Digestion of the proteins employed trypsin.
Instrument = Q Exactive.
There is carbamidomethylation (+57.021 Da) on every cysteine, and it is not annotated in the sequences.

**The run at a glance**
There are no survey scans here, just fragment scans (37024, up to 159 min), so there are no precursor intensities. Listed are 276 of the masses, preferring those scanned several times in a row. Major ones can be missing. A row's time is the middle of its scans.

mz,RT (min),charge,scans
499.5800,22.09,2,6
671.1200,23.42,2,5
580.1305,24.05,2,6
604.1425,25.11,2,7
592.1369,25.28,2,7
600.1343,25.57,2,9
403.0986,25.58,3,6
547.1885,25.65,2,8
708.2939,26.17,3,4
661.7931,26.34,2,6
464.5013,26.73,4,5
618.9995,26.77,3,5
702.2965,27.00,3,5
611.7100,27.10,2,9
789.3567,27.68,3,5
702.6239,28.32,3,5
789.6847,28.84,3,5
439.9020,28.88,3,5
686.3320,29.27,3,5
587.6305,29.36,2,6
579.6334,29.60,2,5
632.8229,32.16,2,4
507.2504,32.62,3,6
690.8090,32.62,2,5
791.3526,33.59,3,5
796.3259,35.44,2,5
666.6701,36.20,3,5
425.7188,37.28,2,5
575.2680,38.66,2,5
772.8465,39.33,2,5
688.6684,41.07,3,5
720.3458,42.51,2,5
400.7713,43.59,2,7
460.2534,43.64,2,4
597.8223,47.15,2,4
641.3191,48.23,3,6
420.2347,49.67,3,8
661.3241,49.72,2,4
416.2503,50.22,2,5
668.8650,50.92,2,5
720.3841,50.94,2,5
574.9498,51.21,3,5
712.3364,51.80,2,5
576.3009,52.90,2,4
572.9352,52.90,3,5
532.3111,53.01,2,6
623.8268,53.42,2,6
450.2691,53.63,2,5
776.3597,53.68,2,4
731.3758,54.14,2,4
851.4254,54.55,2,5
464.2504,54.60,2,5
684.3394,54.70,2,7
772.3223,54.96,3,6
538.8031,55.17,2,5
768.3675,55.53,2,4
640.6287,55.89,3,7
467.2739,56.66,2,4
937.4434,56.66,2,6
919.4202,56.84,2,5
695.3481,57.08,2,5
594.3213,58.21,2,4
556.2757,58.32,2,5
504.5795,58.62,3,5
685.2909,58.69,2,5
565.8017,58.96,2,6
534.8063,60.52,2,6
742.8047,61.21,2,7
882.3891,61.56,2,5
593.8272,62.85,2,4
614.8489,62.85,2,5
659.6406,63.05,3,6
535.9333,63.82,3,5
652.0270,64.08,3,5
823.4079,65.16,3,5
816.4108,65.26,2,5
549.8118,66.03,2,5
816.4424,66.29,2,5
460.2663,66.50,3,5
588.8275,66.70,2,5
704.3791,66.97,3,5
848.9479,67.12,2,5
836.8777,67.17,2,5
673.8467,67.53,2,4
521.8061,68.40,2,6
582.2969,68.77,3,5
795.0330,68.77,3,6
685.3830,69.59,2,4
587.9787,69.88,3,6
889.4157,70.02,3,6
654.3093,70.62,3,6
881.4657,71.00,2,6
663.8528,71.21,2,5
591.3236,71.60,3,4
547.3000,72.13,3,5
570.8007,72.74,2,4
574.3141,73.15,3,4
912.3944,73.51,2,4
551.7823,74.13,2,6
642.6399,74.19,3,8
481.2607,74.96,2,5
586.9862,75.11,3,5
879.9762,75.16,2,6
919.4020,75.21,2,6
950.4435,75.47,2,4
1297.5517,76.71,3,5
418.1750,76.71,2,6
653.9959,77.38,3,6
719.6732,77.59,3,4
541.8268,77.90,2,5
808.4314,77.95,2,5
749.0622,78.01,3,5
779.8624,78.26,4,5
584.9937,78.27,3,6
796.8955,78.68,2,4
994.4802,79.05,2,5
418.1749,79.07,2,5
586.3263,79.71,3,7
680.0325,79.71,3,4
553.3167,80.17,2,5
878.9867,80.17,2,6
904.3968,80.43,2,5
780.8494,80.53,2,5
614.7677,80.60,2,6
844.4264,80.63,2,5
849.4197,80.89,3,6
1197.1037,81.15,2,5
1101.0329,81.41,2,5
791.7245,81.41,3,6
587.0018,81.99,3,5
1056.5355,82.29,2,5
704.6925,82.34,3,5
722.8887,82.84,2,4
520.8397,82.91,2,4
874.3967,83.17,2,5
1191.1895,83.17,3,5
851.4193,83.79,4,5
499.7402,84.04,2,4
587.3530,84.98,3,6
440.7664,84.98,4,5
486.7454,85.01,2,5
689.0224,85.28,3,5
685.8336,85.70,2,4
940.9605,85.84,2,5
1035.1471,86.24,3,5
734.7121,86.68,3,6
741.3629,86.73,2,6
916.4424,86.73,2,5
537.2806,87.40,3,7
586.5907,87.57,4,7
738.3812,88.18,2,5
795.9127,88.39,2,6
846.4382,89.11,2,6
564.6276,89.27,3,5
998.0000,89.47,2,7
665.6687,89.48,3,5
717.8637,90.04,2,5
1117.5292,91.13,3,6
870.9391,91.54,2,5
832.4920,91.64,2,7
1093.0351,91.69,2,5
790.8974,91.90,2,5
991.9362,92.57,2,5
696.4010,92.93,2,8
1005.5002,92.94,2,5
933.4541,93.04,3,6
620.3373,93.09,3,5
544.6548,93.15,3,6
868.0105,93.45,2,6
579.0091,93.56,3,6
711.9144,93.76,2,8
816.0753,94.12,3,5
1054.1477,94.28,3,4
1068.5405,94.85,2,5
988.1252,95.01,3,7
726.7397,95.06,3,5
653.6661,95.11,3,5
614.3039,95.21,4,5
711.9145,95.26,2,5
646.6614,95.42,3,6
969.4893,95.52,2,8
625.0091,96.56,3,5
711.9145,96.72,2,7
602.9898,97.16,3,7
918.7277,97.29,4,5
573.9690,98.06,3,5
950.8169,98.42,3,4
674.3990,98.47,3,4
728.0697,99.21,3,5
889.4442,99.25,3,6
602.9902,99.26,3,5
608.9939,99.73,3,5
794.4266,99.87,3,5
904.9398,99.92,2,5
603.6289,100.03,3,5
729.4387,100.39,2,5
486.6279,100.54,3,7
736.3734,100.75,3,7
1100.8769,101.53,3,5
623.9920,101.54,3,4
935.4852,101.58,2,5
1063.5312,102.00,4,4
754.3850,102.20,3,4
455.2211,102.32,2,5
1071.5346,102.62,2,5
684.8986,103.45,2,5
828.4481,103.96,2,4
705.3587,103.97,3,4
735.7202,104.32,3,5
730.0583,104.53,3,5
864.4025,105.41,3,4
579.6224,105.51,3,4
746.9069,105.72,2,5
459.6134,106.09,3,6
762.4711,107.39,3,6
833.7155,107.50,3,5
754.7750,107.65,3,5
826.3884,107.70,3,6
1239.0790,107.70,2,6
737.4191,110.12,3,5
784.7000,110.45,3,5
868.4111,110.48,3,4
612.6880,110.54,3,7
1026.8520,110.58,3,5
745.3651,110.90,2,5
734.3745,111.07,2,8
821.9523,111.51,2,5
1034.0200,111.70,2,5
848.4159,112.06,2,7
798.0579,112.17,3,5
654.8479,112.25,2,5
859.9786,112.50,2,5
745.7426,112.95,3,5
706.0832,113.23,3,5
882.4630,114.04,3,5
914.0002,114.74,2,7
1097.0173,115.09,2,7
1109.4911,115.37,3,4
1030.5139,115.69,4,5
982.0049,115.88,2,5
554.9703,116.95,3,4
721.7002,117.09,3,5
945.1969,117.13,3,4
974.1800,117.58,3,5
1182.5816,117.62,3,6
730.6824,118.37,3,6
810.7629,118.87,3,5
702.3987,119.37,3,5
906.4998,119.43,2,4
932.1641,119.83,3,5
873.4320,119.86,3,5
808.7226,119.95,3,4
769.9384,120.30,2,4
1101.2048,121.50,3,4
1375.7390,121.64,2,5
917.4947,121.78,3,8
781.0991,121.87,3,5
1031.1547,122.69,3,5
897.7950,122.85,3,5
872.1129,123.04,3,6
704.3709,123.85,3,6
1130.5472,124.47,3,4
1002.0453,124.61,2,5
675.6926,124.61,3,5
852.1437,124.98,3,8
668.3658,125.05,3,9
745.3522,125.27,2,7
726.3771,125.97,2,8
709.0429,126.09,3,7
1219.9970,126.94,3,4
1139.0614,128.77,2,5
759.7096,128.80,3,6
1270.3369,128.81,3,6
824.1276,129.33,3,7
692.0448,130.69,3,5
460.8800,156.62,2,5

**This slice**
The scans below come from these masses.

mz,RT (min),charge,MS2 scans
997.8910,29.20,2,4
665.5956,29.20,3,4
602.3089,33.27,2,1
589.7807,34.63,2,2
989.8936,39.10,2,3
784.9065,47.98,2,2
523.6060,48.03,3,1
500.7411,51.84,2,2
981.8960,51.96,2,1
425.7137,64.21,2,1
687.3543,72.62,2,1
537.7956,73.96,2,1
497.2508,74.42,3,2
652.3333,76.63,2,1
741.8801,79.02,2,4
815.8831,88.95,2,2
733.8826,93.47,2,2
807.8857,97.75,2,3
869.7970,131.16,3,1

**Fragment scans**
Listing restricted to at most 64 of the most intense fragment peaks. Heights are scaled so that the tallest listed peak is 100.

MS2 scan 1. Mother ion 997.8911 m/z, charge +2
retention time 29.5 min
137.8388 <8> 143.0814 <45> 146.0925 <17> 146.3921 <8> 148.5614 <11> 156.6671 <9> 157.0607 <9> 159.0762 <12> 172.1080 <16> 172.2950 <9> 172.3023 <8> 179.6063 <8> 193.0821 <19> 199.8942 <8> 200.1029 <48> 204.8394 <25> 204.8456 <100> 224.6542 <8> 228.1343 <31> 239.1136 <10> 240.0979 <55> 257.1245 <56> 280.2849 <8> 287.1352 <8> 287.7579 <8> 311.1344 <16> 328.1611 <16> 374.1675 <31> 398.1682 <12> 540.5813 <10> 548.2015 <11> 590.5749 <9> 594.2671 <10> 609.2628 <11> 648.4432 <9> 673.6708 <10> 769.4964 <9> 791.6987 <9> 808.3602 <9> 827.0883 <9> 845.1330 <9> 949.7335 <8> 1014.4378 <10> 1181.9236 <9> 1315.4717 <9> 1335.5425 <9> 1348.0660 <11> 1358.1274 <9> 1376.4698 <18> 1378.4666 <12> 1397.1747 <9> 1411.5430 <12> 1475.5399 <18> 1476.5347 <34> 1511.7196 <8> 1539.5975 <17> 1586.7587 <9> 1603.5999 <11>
Possible identities: {"AAEEM[+15.9949]M[+15.9949]NDAHDEVQQASS": "90%"}
Peak assignments:
193.0821 y2
143.0814 b2
548.2015 b5
1376.4698 b12
1475.5399 b13
1603.5999 b14
374.1675 y4-H2O
1411.5430 b13-CH4SO
1539.5975 b14-CH4SO

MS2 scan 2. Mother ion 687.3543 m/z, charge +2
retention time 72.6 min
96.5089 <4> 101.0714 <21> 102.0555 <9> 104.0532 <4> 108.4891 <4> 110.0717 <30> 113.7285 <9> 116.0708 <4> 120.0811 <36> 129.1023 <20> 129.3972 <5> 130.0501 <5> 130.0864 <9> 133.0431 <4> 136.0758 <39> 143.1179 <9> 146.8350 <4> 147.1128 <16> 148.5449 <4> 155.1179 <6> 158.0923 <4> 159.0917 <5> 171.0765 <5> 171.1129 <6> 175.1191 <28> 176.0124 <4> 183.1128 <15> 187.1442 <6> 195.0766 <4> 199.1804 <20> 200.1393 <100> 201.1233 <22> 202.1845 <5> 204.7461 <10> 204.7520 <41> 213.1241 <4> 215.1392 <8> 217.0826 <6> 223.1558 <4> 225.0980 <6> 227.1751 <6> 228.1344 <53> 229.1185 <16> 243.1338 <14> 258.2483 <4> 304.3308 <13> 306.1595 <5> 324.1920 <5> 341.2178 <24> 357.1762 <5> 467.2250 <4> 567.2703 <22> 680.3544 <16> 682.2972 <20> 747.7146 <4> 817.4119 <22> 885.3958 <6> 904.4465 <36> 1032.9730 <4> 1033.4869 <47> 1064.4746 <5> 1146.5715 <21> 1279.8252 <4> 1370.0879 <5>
Possible identities: {"NLLESHIFNMR": "99%"}
Peak assignments:
175.1191 y1
306.1595 y2
567.2703 y4
680.3544 y5
817.4119 y6
904.4465 y7
1033.4869 y8
1146.5715 y9
228.1344 b2
341.2178 b3
158.0923 y1-NH3
324.1920 b3-NH3
200.1393 a2
199.1804 int(LL-CO)
215.1392 int(LE-CO)
217.0826 int(ES)
225.0980 int(SH)
227.1751 int(LL)
243.1338 int(LE)
467.2250 int(LESH)
102.0555 imm E
104.0532 imm M
110.0717 imm H
120.0811 imm F

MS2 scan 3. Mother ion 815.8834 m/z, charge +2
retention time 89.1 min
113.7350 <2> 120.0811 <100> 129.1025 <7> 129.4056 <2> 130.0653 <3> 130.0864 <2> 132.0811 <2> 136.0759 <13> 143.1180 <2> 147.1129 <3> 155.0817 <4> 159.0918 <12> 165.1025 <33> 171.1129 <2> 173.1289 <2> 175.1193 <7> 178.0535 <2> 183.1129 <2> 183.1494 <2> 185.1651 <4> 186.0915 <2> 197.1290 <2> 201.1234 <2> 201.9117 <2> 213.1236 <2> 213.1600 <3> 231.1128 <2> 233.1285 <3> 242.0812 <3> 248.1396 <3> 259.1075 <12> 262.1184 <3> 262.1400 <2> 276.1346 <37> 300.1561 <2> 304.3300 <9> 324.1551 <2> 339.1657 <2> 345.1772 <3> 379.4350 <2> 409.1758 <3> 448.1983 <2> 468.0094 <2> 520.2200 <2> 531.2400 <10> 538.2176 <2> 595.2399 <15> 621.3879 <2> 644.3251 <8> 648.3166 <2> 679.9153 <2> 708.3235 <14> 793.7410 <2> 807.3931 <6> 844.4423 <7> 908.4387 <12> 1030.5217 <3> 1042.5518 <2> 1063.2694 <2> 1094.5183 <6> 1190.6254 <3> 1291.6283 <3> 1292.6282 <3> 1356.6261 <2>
Possible identities: {"FQFNWTVLGQ[+0.9840]M[+15.9949]DK": "99%"}
Peak assignments:
147.1129 y1
262.1400 y2
409.1758 y3
538.2176 y4
595.2399 y5
708.3235 y6
807.3931 y7
908.4387 y8
1094.5183 y9
276.1346 b2
129.1025 y1-H2O
130.0864 y1-NH3
345.1772 y3-CH4SO
531.2400 y5-CH4SO
644.3251 y6-CH4SO
844.4423 y8-CH4SO
1030.5217 y9-CH4SO
1291.6283 y11-CH4SO
259.1075 b2-NH3
520.2200 b4-NH3
248.1396 a2
143.1180 int(LG-CO)
171.1129 int(LG)
173.1289 int(TV-CO)
183.1129 int(TV-H2O)
185.1651 int(VL-CO)
201.1234 int(TV)
213.1600 int(VL)
262.1184 int(FN)
300.1561 int(LGQ[+0.9840])
448.1983 int(FNW)
120.0811 imm F
159.0918 imm W
1292.6282 y11-CH4SO+i

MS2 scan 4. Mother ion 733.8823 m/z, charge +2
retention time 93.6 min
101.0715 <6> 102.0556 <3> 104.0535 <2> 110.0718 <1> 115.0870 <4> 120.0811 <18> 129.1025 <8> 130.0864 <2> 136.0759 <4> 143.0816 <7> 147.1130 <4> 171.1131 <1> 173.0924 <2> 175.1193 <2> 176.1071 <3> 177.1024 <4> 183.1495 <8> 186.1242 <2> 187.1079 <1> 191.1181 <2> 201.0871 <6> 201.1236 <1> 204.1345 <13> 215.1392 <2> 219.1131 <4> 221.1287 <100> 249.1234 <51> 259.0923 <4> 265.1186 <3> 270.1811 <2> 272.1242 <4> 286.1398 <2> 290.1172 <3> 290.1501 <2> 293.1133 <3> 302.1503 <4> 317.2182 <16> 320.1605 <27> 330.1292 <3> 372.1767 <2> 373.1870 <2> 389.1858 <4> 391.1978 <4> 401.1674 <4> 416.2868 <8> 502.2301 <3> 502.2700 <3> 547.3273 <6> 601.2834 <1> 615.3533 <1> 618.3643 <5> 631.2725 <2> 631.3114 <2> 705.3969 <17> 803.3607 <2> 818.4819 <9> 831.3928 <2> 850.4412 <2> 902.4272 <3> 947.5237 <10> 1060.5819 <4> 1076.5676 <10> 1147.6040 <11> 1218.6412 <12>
Possible identities: {"TFAAEEISAMVLGK": "99%"}
Peak assignments:
147.1130 y1
204.1345 y2
317.2182 y3
416.2868 y4
547.3273 y5
618.3643 y6
705.3969 y7
818.4819 y8
947.5237 y9
1076.5676 y10
1147.6040 y11
1218.6412 y12
249.1234 b2
320.1605 b3
391.1978 b4
129.1025 y1-H2O
130.0864 y1-NH3
186.1242 y2-H2O
187.1079 y2-NH3
302.1503 b3-H2O
373.1870 b4-H2O
502.2301 b5-H2O
631.2725 b6-H2O
831.3928 b8-H2O
902.4272 b9-H2O
221.1287 a2
115.0870 int(AA-CO)
143.0816 int(AA)
171.1131 int(LG)
173.0924 int(AE-CO)
191.1181 int(FA-CO)
201.0871 int(AE)
201.1236 int(IS)
219.1131 int(FA)
259.0923 int(EE)
270.1811 int(VLG)
272.1242 int(AAE)
290.1172 int(SAM)
290.1501 int(FAA)
330.1292 int(AEE)
372.1767 int(EEI)
389.1858 int(SAMV)
401.1674 int(AAEE)
102.0556 imm E
104.0535 imm M
120.0811 imm F

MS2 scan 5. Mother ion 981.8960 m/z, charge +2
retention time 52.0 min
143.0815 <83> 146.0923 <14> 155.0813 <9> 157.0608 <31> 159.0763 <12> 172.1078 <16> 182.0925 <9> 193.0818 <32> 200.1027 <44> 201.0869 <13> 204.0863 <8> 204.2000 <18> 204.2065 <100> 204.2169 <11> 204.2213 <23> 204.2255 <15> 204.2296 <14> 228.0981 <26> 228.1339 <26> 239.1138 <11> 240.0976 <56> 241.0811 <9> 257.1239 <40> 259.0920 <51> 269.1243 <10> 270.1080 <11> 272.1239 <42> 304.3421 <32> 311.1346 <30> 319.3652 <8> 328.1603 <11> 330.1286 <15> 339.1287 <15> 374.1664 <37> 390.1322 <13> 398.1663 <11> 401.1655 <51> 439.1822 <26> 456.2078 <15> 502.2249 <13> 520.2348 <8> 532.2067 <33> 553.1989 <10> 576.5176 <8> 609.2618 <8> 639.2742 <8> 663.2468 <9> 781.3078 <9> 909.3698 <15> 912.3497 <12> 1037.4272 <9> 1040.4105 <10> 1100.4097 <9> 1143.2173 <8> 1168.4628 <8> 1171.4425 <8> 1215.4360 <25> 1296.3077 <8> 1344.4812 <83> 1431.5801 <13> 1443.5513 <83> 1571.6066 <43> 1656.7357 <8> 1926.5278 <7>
Compared with scan 1, this peptide measures about 31.99 Da lighter. Recurring here: scan 1's b2 and y2. Moved by the same mass: that scan's b12 to 1344.4812, b13 to 1443.5513, b14 to 1571.6066.
Possible identities: {"AAEEMMNDAHDEVQQASS": "99%"}
Peak assignments:
193.0818 y2
520.2348 y5
1431.5801 y13
143.0815 b2
272.1239 b3
401.1655 b4
532.2067 b5
663.2468 b6
1100.4097 b10
1215.4360 b11
1344.4812 b12
1443.5513 b13
1571.6066 b14
374.1664 y4-H2O
502.2249 y5-H2O
328.1603 int(QQA)
330.1286 int(AEE)
390.1322 int(EEM)

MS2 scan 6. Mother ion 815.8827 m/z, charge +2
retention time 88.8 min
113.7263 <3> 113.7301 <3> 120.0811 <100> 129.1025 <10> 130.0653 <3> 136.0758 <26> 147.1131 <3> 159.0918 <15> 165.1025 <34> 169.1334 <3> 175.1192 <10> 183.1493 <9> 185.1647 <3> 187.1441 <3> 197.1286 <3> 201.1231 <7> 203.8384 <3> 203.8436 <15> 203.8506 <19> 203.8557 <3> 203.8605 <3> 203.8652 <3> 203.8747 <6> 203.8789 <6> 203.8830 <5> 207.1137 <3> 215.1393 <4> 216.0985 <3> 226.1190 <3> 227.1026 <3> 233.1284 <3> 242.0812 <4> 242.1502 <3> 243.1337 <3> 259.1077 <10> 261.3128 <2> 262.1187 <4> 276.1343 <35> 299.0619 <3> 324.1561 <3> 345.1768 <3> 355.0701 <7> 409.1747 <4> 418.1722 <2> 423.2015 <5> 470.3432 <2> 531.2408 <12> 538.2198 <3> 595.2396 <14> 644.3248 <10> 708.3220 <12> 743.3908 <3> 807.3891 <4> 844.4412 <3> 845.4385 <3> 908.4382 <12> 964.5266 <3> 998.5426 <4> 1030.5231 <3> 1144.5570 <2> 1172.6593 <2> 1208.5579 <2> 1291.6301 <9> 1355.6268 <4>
Same precursor as scan 3 and at about the same time. Recurring here: that scan's b2, y1, y3, y4, y5, y6, y7 and y8.
Possible identities: {"FQFNWTVLGQ[+0.9840]M[+15.9949]DK": "99%"}
Peak assignments:
147.1131 y1
409.1747 y3
538.2198 y4
595.2396 y5
708.3220 y6
807.3891 y7
908.4382 y8
1208.5579 y10
1355.6268 y11
276.1343 b2
423.2015 b3
129.1025 y1-H2O
345.1768 y3-CH4SO
531.2408 y5-CH4SO
644.3248 y6-CH4SO
743.3908 y7-CH4SO
844.4412 y8-CH4SO
1030.5231 y9-CH4SO
1144.5570 y10-CH4SO
1291.6301 y11-CH4SO
259.1077 b2-NH3
201.1231 int(TV)
262.1187 int(FN)
120.0811 imm F
159.0918 imm W
845.4385 y8-CH4SO+i

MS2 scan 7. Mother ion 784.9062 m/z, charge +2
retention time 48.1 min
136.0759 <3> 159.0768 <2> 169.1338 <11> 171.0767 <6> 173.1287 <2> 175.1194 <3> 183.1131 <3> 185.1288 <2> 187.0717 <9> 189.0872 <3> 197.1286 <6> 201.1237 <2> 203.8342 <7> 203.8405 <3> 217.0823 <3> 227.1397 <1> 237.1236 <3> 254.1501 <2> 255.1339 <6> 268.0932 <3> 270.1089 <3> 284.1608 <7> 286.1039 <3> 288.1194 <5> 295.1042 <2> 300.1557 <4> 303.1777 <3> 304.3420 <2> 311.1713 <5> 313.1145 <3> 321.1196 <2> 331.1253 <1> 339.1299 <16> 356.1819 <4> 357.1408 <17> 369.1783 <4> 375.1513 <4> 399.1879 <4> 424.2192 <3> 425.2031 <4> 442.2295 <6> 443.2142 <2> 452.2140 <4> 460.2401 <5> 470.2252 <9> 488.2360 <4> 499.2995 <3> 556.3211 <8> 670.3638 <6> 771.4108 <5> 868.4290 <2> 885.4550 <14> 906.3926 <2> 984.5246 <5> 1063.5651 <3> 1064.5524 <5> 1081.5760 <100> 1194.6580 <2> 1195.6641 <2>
Possible identities: {"ADTSLPVNTNGPVQR": "99%"}
Peak assignments:
175.1194 y1
303.1777 y2
499.2995 y4
556.3211 y5
670.3638 y6
771.4108 y7
885.4550 y8
984.5246 y9
1081.5760 y10
1194.6580 y11
187.0717 b2
288.1194 b3
375.1513 b4
488.2360 b5
868.4290 y8-NH3
1063.5651 y10-H2O
1064.5524 y10-NH3
270.1089 b3-H2O
357.1408 b4-H2O
470.2252 b5-H2O
159.0768 a2
460.2401 a5
169.1338 int(PV-CO)
171.0767 int(TS-H2O)
173.1287 int(SL-CO)
183.1131 int(SL-H2O)
189.0872 int(TS)
197.1286 int(PV)
201.1237 int(SL)
217.0823 int(DT)
254.1501 int(GPV)
311.1713 int(PVN)
1195.6641 y11+i

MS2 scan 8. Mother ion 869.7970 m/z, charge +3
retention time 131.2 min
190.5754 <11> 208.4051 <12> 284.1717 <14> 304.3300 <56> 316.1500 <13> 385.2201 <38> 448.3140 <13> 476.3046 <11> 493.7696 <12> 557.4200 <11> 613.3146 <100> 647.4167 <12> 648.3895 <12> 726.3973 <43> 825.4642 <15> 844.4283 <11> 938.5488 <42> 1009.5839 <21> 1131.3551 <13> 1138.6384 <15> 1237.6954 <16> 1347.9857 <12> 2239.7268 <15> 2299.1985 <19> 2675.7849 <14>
Possible identities: {"SDIGGLDTQIQELVEAIVLPMTHK": "90%"}
Peak assignments:
284.1717 y2
385.2201 y3
613.3146 y5
726.3973 y6
825.4642 y7
938.5488 y8
1009.5839 y9
1138.6384 y10
1237.6954 y11
316.1500 b3

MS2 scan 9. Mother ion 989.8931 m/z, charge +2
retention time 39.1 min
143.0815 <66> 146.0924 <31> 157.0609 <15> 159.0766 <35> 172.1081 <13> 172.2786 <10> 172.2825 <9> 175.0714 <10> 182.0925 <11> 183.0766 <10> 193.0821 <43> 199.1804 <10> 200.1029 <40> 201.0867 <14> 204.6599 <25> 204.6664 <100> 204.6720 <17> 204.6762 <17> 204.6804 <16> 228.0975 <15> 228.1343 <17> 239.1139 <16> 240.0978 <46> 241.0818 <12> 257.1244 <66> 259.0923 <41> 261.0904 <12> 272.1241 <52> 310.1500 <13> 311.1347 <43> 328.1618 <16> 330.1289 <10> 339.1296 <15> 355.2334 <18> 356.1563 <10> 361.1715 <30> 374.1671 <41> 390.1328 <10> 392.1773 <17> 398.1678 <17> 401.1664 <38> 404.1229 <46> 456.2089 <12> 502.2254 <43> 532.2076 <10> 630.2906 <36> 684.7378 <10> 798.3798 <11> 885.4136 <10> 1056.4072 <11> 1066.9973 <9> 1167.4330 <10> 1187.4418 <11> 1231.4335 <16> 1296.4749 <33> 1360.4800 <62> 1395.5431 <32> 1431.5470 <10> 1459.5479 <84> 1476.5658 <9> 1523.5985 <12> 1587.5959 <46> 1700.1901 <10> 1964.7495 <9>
Against scan 1, the neutral mass is about 16.00 Da lighter. Recurring here: that scan's b2 and y2. Shifted by that mass: scan 1's b5 to 532.2076, b12 to 1360.4800, b13 to 1459.5479, b14 to 1587.5959.
Possible identities: {"AAEEMM[+15.9949]NDAHDEVQQASS": "95%"}
Peak assignments:
193.0821 y2
392.1773 y4
143.0815 b2
272.1241 b3
401.1664 b4
532.2076 b5
1231.4335 b11
1360.4800 b12
1459.5479 b13
1587.5959 b14
175.0714 y2-H2O
374.1671 y4-H2O
502.2254 y5-H2O
1167.4330 b11-CH4SO
1296.4749 b12-CH4SO
1395.5431 b13-CH4SO
1523.5985 b14-CH4SO
1431.5470 a13
328.1618 int(QQA)
330.1289 int(AEE)
390.1328 int(EEM)

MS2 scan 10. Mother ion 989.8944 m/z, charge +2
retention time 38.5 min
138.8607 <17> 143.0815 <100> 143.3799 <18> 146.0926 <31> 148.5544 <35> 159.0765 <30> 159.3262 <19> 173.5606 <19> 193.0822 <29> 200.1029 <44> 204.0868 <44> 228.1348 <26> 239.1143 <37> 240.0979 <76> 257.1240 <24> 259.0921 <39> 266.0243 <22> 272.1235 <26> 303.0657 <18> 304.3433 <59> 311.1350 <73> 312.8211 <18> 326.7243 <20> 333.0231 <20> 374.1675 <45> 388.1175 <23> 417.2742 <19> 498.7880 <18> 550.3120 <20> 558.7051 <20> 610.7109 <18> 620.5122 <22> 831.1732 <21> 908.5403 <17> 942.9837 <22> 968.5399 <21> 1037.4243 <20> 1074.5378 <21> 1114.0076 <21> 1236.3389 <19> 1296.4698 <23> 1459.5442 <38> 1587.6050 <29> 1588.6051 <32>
The same precursor as scan 9. Shared peaks include that scan's b2, b3, b13, b14 and y2.
Possible identities: {"AAEEMM[+15.9949]NDAHDEVQQASS": "60%", "AAEEM[+15.9949]MNDAHDEVQQASS": "30%"}
Peak assignments, assuming the first:
193.0822 y2
143.0815 b2
272.1235 b3
558.7051 b10^2
1459.5442 b13
1587.6050 b14
374.1675 y4-H2O
1588.6051 b14+i

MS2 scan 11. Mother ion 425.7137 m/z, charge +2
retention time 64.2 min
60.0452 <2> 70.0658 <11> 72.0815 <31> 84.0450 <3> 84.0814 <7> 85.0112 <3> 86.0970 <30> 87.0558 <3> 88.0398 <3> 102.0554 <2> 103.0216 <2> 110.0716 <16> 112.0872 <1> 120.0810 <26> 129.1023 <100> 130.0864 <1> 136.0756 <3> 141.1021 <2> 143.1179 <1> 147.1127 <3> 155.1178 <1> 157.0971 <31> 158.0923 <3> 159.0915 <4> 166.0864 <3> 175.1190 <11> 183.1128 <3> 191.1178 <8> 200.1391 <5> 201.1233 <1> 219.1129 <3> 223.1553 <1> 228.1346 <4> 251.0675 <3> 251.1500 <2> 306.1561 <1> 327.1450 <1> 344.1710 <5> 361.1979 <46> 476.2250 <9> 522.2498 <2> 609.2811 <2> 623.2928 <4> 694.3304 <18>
Possible identities: {"GVAFDWR": "99%"}
Peak assignments:
175.1190 y1
361.1979 y2
476.2250 y3
623.2928 y4
694.3304 y5
157.0971 b2
228.1346 b3
158.0923 y1-NH3
344.1710 y2-NH3
129.1023 a2
200.1391 a3
191.1178 int(AF-CO)
219.1129 int(AF)
72.0815 imm V
88.0398 imm D
112.0872 imm R-NH3
120.0810 imm F
159.0915 imm W

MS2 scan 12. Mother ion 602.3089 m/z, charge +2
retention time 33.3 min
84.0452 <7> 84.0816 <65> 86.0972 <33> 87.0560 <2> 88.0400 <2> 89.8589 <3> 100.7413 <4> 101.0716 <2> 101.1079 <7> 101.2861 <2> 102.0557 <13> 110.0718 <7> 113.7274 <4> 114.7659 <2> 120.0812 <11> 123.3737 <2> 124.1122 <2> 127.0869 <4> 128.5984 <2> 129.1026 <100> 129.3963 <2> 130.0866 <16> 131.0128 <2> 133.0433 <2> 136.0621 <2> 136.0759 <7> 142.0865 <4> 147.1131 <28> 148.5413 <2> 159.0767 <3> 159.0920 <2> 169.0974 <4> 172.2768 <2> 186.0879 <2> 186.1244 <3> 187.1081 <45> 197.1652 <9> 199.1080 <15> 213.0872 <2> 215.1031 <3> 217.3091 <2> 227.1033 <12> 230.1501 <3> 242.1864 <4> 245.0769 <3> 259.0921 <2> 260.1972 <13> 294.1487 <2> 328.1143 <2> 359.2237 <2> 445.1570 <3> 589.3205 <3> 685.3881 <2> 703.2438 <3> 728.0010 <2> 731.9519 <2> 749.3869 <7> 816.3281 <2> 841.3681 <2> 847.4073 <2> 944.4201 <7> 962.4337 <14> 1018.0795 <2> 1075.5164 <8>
Possible identities: {"KIDEEAEEIK": "99%"}
Peak assignments:
147.1131 y1
260.1972 y2
589.3205 y5
847.4073 y7
962.4337 y8
1075.5164 y9
242.1864 b2
944.4201 b8
129.1026 y1-H2O
130.0866 y1-NH3
101.1079 a1
445.1570 int(DEEA)
84.0452 imm E-H2O
84.0816 imm K-NH3
86.0972 imm L/I
88.0400 imm D
102.0557 imm E

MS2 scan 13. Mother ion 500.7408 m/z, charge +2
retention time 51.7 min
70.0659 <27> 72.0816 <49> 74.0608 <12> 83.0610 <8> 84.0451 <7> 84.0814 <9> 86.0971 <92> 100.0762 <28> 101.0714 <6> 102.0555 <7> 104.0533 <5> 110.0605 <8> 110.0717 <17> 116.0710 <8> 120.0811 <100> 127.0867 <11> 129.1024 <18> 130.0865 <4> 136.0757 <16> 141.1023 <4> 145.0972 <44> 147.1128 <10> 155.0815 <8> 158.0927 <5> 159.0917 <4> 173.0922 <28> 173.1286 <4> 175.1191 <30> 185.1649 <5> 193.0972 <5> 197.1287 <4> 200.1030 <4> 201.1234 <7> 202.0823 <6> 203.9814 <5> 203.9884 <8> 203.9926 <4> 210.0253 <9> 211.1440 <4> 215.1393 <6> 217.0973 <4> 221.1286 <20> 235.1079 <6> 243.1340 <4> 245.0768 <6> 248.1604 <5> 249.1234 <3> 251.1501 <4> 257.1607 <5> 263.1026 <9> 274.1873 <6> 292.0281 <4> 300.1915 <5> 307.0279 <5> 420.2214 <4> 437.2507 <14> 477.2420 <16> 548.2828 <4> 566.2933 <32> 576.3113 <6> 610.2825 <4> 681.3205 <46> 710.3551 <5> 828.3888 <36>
Possible identities: {"ATFDEYVR": "99%"}
Peak assignments:
175.1191 y1
274.1873 y2
437.2507 y3
566.2933 y4
681.3205 y5
828.3888 y6
173.0922 b2
158.0927 y1-NH3
257.1607 y2-NH3
420.2214 y3-NH3
548.2828 y4-H2O
155.0815 b2-H2O
145.0972 a2
221.1286 int(TF-CO)
235.1079 int(FD-CO)
245.0768 int(DE)
249.1234 int(TF)
263.1026 int(FD)
72.0816 imm V
74.0608 imm T
84.0451 imm E-H2O
102.0555 imm E
120.0811 imm F
136.0757 imm Y

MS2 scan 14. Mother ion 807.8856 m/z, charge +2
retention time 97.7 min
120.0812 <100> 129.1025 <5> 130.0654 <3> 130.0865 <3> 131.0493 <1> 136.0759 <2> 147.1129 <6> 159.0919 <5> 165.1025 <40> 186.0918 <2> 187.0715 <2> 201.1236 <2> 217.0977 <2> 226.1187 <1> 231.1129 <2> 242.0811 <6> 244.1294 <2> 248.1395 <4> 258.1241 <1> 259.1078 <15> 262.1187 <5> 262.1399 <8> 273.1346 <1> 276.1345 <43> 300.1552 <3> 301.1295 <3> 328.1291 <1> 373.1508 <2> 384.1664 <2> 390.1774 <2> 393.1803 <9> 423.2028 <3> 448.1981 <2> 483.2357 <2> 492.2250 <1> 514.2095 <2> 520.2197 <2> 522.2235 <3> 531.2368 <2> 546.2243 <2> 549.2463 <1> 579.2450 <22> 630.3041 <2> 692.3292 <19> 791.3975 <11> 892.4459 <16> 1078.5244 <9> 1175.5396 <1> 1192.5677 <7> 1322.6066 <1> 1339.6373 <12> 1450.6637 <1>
Against scan 6, the neutral mass is about 15.99 Da lighter. The peaks in common include that scan's b2, b3 and y1. Shifted by that mass: that scan's y3 to 393.1803, y4 to 522.2235, y5 to 579.2450, y6 to 692.3292, y7 to 791.3975.
Possible identities: {"FQFNWTVLGQ[+0.9840]MDK": "99%"}
Peak assignments:
147.1129 y1
262.1399 y2
393.1803 y3
522.2235 y4
579.2450 y5
692.3292 y6
791.3975 y7
892.4459 y8
1078.5244 y9
1192.5677 y10
1339.6373 y11
276.1345 b2
423.2028 b3
129.1025 y1-H2O
130.0865 y1-NH3
244.1294 y2-H2O
1175.5396 y10-NH3
1322.6066 y11-NH3
258.1241 b2-H2O
259.1078 b2-NH3
520.2197 b4-NH3
248.1395 a2
187.0715 int(GQ[+0.9840])
201.1236 int(TV)
262.1187 int(FN)
273.1346 int(NW-CO)
300.1552 int(LGQ[+0.9840])
301.1295 int(NW)
390.1774 int(QFN)
448.1981 int(FNW)
549.2463 int(FNWT)
120.0812 imm F
159.0919 imm W

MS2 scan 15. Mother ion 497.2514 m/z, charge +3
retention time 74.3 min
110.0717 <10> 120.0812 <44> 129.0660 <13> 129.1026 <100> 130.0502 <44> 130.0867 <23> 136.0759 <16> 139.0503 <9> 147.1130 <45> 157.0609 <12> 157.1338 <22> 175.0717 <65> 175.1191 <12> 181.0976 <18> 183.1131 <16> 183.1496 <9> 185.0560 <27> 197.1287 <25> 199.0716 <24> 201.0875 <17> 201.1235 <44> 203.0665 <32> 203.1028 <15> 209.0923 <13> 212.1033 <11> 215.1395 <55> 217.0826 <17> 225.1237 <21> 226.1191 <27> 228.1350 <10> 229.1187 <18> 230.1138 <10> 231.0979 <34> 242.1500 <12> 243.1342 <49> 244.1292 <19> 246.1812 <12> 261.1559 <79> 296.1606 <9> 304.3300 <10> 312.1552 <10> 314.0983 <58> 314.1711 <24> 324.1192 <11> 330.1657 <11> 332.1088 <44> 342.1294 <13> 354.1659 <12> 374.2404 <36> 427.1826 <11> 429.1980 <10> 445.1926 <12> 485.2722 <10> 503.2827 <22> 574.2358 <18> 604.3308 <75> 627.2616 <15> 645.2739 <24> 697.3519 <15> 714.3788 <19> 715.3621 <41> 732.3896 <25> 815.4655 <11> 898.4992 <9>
Possible identities: {"DSELEALQTELNK": "99%"}
Peak assignments:
147.1130 y1
261.1559 y2
374.2404 y3
503.2827 y4
604.3308 y5
732.3896 y6
203.0665 b2
332.1088 b3
445.1926 b4
574.2358 b5
645.2739 b6
129.1026 y1-H2O
130.0867 y1-NH3
244.1292 y2-NH3
485.2722 y4-H2O
714.3788 y6-H2O
715.3621 y6-NH3
898.4992 y8-H2O
185.0560 b2-H2O
314.0983 b3-H2O
427.1826 b4-H2O
627.2616 b6-H2O
175.0717 a2
199.0716 int(SE-H2O)
201.0875 int(EA)
203.1028 int(TE-CO)
212.1033 int(QT-H2O)
215.1395 int(EL-CO)
217.0826 int(SE)
225.1237 int(EL-H2O)
228.1350 int(LN)
230.1138 int(QT)
231.0979 int(TE)
242.1500 int(LQ)
243.1342 int(EL)
296.1606 int(LEA-H2O)
312.1552 int(SEL-H2O)
314.1711 int(LEA)
330.1657 int(SEL)

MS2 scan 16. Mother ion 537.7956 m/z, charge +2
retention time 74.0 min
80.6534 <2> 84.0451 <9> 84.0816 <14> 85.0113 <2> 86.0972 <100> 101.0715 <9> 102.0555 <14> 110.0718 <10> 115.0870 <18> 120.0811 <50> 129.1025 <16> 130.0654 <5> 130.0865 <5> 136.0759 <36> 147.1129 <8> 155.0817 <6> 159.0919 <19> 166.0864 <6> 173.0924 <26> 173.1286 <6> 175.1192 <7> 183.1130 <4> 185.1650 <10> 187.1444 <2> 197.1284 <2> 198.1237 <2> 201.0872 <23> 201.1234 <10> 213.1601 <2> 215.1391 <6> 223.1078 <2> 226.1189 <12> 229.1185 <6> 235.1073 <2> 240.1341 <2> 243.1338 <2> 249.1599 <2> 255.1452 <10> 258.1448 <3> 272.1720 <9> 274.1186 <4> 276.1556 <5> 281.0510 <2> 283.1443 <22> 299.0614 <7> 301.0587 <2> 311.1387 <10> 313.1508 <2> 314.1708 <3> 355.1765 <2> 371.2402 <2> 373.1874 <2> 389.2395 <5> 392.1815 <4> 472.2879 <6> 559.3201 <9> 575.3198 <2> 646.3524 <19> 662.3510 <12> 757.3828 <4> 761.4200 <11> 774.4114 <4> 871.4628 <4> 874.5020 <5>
Possible identities: {"AEIVSWLEK": "99%"}
Peak assignments:
147.1129 y1
276.1556 y2
389.2395 y3
575.3198 y4
662.3510 y5
761.4200 y6
874.5020 y7
201.0872 b2
314.1708 b3
129.1025 y1-H2O
130.0865 y1-NH3
258.1448 y2-H2O
173.0924 a2
355.1765 int(VSW-H2O)
373.1874 int(VSW)
84.0451 imm E-H2O
84.0816 imm K-NH3
86.0972 imm L/I
102.0555 imm E
159.0919 imm W

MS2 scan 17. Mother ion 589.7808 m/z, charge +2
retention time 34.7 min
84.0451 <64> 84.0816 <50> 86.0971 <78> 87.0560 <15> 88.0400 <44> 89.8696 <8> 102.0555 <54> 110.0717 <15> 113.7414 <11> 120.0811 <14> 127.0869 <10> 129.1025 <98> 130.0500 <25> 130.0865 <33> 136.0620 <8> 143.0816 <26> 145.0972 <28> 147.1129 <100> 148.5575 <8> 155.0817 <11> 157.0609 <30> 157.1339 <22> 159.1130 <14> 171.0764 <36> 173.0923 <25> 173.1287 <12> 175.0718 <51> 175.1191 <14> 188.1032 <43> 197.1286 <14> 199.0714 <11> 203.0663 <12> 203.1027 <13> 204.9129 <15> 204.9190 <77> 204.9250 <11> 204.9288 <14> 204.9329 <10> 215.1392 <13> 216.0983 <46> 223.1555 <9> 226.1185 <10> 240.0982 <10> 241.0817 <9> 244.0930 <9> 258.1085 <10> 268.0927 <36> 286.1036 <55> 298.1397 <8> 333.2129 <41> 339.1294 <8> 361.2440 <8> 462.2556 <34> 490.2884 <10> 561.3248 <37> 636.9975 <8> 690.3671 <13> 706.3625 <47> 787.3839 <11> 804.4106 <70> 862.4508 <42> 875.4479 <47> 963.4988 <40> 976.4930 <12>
Possible identities: {"DSTANEVESVK": "99%"}
Peak assignments:
147.1129 y1
333.2129 y3
462.2556 y4
561.3248 y5
690.3671 y6
804.4106 y7
875.4479 y8
976.4930 y9
203.0663 b2
129.1025 y1-H2O
130.0865 y1-NH3
787.3839 y7-NH3
286.1036 b3-H2O
88.0400 a1
175.0718 a2
84.0451 imm E-H2O
84.0816 imm K-NH3
87.0560 imm N
102.0555 imm E

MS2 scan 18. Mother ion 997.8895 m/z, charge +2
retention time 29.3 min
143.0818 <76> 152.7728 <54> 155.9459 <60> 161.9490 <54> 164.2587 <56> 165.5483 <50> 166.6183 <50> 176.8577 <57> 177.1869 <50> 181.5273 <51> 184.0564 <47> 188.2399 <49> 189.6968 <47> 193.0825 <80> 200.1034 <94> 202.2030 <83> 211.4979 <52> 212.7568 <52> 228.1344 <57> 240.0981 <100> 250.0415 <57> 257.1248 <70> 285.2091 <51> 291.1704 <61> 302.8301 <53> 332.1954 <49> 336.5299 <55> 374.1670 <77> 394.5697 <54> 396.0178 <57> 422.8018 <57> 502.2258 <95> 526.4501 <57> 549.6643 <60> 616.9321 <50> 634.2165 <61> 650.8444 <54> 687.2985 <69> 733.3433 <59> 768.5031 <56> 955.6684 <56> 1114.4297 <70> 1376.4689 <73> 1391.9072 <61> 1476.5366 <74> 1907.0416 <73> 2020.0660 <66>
The same precursor as scan 1 and at about the same time. The peaks in common include scan 1's b2, b12 and y2.
Possible identities: {"AAEEM[+15.9949]M[+15.9949]NDAHDEVQQASS": "60%", "anything else": "40%"}
Peak assignments:
193.0825 y2
143.0818 b2
1376.4689 b12
374.1670 y4-H2O
502.2258 y5-H2O

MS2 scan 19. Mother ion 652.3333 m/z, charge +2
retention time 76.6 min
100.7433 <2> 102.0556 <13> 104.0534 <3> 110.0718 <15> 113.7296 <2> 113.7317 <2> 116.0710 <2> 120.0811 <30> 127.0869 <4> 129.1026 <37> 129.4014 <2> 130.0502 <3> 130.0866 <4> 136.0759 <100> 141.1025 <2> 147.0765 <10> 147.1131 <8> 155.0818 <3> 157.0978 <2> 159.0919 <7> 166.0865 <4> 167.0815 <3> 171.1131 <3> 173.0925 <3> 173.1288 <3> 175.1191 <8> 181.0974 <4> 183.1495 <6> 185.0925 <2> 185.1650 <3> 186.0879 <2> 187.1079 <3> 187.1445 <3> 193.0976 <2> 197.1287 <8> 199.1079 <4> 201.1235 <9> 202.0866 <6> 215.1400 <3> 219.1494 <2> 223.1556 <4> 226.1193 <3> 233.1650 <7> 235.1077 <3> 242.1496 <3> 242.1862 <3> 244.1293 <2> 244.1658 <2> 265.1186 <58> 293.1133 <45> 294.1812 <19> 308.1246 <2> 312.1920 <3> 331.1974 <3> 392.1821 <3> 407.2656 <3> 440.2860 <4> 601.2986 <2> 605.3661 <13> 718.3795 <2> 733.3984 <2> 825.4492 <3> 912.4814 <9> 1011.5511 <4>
Possible identities: {"YEVSGYPTIKF": "99%"}
Peak assignments:
166.0865 y1
294.1812 y2
407.2656 y3
605.3661 y5
825.4492 y7
912.4814 y8
1011.5511 y9
293.1133 b2
392.1821 b3
265.1186 a2
171.1131 int(PT-CO)
181.0974 int(PT-H2O)
187.1079 int(VS)
187.1445 int(TI-CO)
197.1287 int(TI-H2O)
199.1079 int(PT)
215.1400 int(TI)
226.1193 int(VSG-H2O)
242.1862 int(IK)
244.1293 int(VSG)
308.1246 int(SGY)
312.1920 int(PTI)
440.2860 int(PTIK)
102.0556 imm E
120.0811 imm F
136.0759 imm Y

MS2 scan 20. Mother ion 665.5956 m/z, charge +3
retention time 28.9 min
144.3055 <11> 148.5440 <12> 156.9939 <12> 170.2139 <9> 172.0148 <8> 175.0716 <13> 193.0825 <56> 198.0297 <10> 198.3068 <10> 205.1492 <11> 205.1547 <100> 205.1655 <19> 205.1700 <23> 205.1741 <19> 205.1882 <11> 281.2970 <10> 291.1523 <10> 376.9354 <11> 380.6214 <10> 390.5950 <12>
Possible identities: {"AAEEM[+15.9949]M[+15.9949]NDAHDEVQQASS": "60%", "anything else": "40%"}
Peak assignments:
193.0825 y2
175.0716 y2-H2O

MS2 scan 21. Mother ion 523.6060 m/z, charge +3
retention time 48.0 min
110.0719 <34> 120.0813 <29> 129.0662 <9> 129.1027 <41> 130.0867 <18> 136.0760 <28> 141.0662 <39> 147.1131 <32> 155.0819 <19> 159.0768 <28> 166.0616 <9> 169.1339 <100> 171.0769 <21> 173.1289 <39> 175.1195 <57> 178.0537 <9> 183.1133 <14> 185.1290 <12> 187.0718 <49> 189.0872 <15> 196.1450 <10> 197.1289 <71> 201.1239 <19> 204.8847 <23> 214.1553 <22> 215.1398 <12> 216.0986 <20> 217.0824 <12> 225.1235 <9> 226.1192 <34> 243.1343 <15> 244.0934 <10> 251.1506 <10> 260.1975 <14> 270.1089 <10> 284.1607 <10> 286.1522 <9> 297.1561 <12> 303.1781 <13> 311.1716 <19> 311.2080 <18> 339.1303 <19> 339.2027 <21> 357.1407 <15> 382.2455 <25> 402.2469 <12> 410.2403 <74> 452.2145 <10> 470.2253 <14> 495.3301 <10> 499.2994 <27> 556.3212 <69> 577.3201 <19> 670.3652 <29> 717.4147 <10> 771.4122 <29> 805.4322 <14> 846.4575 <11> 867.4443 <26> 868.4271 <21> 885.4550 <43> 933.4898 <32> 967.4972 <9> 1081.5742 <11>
The same neutral mass as scan 7, in a different charge state and at about the same time. The peaks in common include that scan's y1, y2, y4, y5, y6, y7, y8 and y10.
Possible identities: {"ADTSLPVNTNGPVQR": "99%"}
Peak assignments:
175.1195 y1
303.1781 y2
402.2469 y3
499.2994 y4
556.3212 y5
670.3652 y6
771.4122 y7
885.4550 y8
1081.5742 y10
187.0718 b2
286.1522 y2-NH3
867.4443 y8-H2O
868.4271 y8-NH3
967.4972 y9-NH3
270.1089 b3-H2O
357.1407 b4-H2O
470.2253 b5-H2O
159.0768 a2
311.1716 int(PVN)

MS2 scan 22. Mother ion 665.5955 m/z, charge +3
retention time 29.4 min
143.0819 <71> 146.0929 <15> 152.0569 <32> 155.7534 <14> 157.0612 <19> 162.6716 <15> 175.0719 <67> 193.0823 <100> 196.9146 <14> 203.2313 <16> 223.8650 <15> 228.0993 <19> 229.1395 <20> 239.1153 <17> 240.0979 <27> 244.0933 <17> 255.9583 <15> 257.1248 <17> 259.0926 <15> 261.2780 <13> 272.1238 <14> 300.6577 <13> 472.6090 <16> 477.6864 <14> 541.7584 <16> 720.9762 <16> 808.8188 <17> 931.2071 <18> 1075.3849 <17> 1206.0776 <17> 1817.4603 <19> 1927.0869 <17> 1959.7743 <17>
Compared with scan 9, this peptide measures about 15.99 Da heavier. The peaks in common include that scan's b2, b3 and y2.
Possible identities: {"AAEEM[+15.9949]M[+15.9949]NDAHDEVQQASS": "60%", "anything else": "40%"}
Peak assignments:
193.0823 y2
143.0819 b2
272.1238 b3
175.0719 y2-H2O

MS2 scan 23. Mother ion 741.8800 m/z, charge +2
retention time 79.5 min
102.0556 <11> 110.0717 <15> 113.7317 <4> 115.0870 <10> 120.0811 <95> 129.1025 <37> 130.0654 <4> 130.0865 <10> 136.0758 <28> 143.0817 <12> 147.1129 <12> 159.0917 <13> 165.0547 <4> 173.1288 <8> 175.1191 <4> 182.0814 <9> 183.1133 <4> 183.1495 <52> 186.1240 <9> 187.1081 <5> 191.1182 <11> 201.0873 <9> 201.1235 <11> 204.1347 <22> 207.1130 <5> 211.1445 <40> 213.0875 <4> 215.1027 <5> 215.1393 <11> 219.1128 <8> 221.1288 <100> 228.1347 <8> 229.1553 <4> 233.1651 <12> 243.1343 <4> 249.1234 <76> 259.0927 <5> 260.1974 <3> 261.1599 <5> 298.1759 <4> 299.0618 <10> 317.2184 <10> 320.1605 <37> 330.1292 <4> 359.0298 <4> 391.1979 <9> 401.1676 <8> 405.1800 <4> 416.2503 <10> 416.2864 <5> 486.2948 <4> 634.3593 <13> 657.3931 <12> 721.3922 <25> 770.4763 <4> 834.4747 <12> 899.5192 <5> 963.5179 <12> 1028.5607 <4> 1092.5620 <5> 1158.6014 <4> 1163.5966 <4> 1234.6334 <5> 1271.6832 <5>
Compared with scan 4, this peptide measures about 16.00 Da heavier. The peaks in common include scan 4's b2, b3, b4, y1, y2, y3 and y4. Shifted by that mass: that scan's y6 to 634.3593, y7 to 721.3922, y8 to 834.4747, y9 to 963.5179, y10 to 1092.5620.
Possible identities: {"TFAAEEISAM[+15.9949]VLGK": "99%"}
Peak assignments:
147.1129 y1
204.1347 y2
317.2184 y3
416.2864 y4
634.3593 y6
721.3922 y7
834.4747 y8
963.5179 y9
1092.5620 y10
1163.5966 y11
1234.6334 y12
249.1234 b2
320.1605 b3
391.1979 b4
129.1025 y1-H2O
130.0865 y1-NH3
186.1240 y2-H2O
187.1081 y2-NH3
657.3931 y7-CH4SO
770.4763 y8-CH4SO
899.5192 y9-CH4SO
1028.5607 y10-CH4SO
221.1288 a2
115.0870 int(AA-CO)
143.0817 int(AA)
173.1288 int(IS-CO)
183.1133 int(IS-H2O)
191.1182 int(FA-CO)
201.0873 int(AE)
201.1235 int(IS)
215.1393 int(EI-CO)
219.1128 int(FA)
243.1343 int(EI)
259.0927 int(EE)
330.1292 int(AEE)
401.1676 int(AAEE)
405.1800 int(SAM[+15.9949]V)
102.0556 imm E
120.0811 imm F

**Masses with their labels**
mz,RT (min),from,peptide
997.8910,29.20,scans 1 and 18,AAEEM[+15.9949]M[+15.9949]NDAHDEVQQASS
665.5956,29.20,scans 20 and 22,AAEEM[+15.9949]M[+15.9949]NDAHDEVQQASS (uncertain)
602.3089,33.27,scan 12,KIDEEAEEIK
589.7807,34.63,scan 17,DSTANEVESVK
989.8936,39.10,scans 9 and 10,AAEEMM[+15.9949]NDAHDEVQQASS
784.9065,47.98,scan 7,ADTSLPVNTNGPVQR
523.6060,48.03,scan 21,ADTSLPVNTNGPVQR
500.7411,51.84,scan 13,ATFDEYVR
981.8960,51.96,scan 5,AAEEMMNDAHDEVQQASS
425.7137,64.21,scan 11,GVAFDWR
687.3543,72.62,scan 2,NLLESHIFNMR
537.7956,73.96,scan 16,AEIVSWLEK
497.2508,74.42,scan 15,DSELEALQTELNK
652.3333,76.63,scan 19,YEVSGYPTIKF
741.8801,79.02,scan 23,TFAAEEISAM[+15.9949]VLGK
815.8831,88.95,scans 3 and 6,FQFNWTVLGQ[+0.9840]M[+15.9949]DK
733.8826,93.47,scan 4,TFAAEEISAMVLGK
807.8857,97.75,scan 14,FQFNWTVLGQ[+0.9840]MDK
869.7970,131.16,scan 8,SDIGGLDTQIQELVEAIVLPMTHK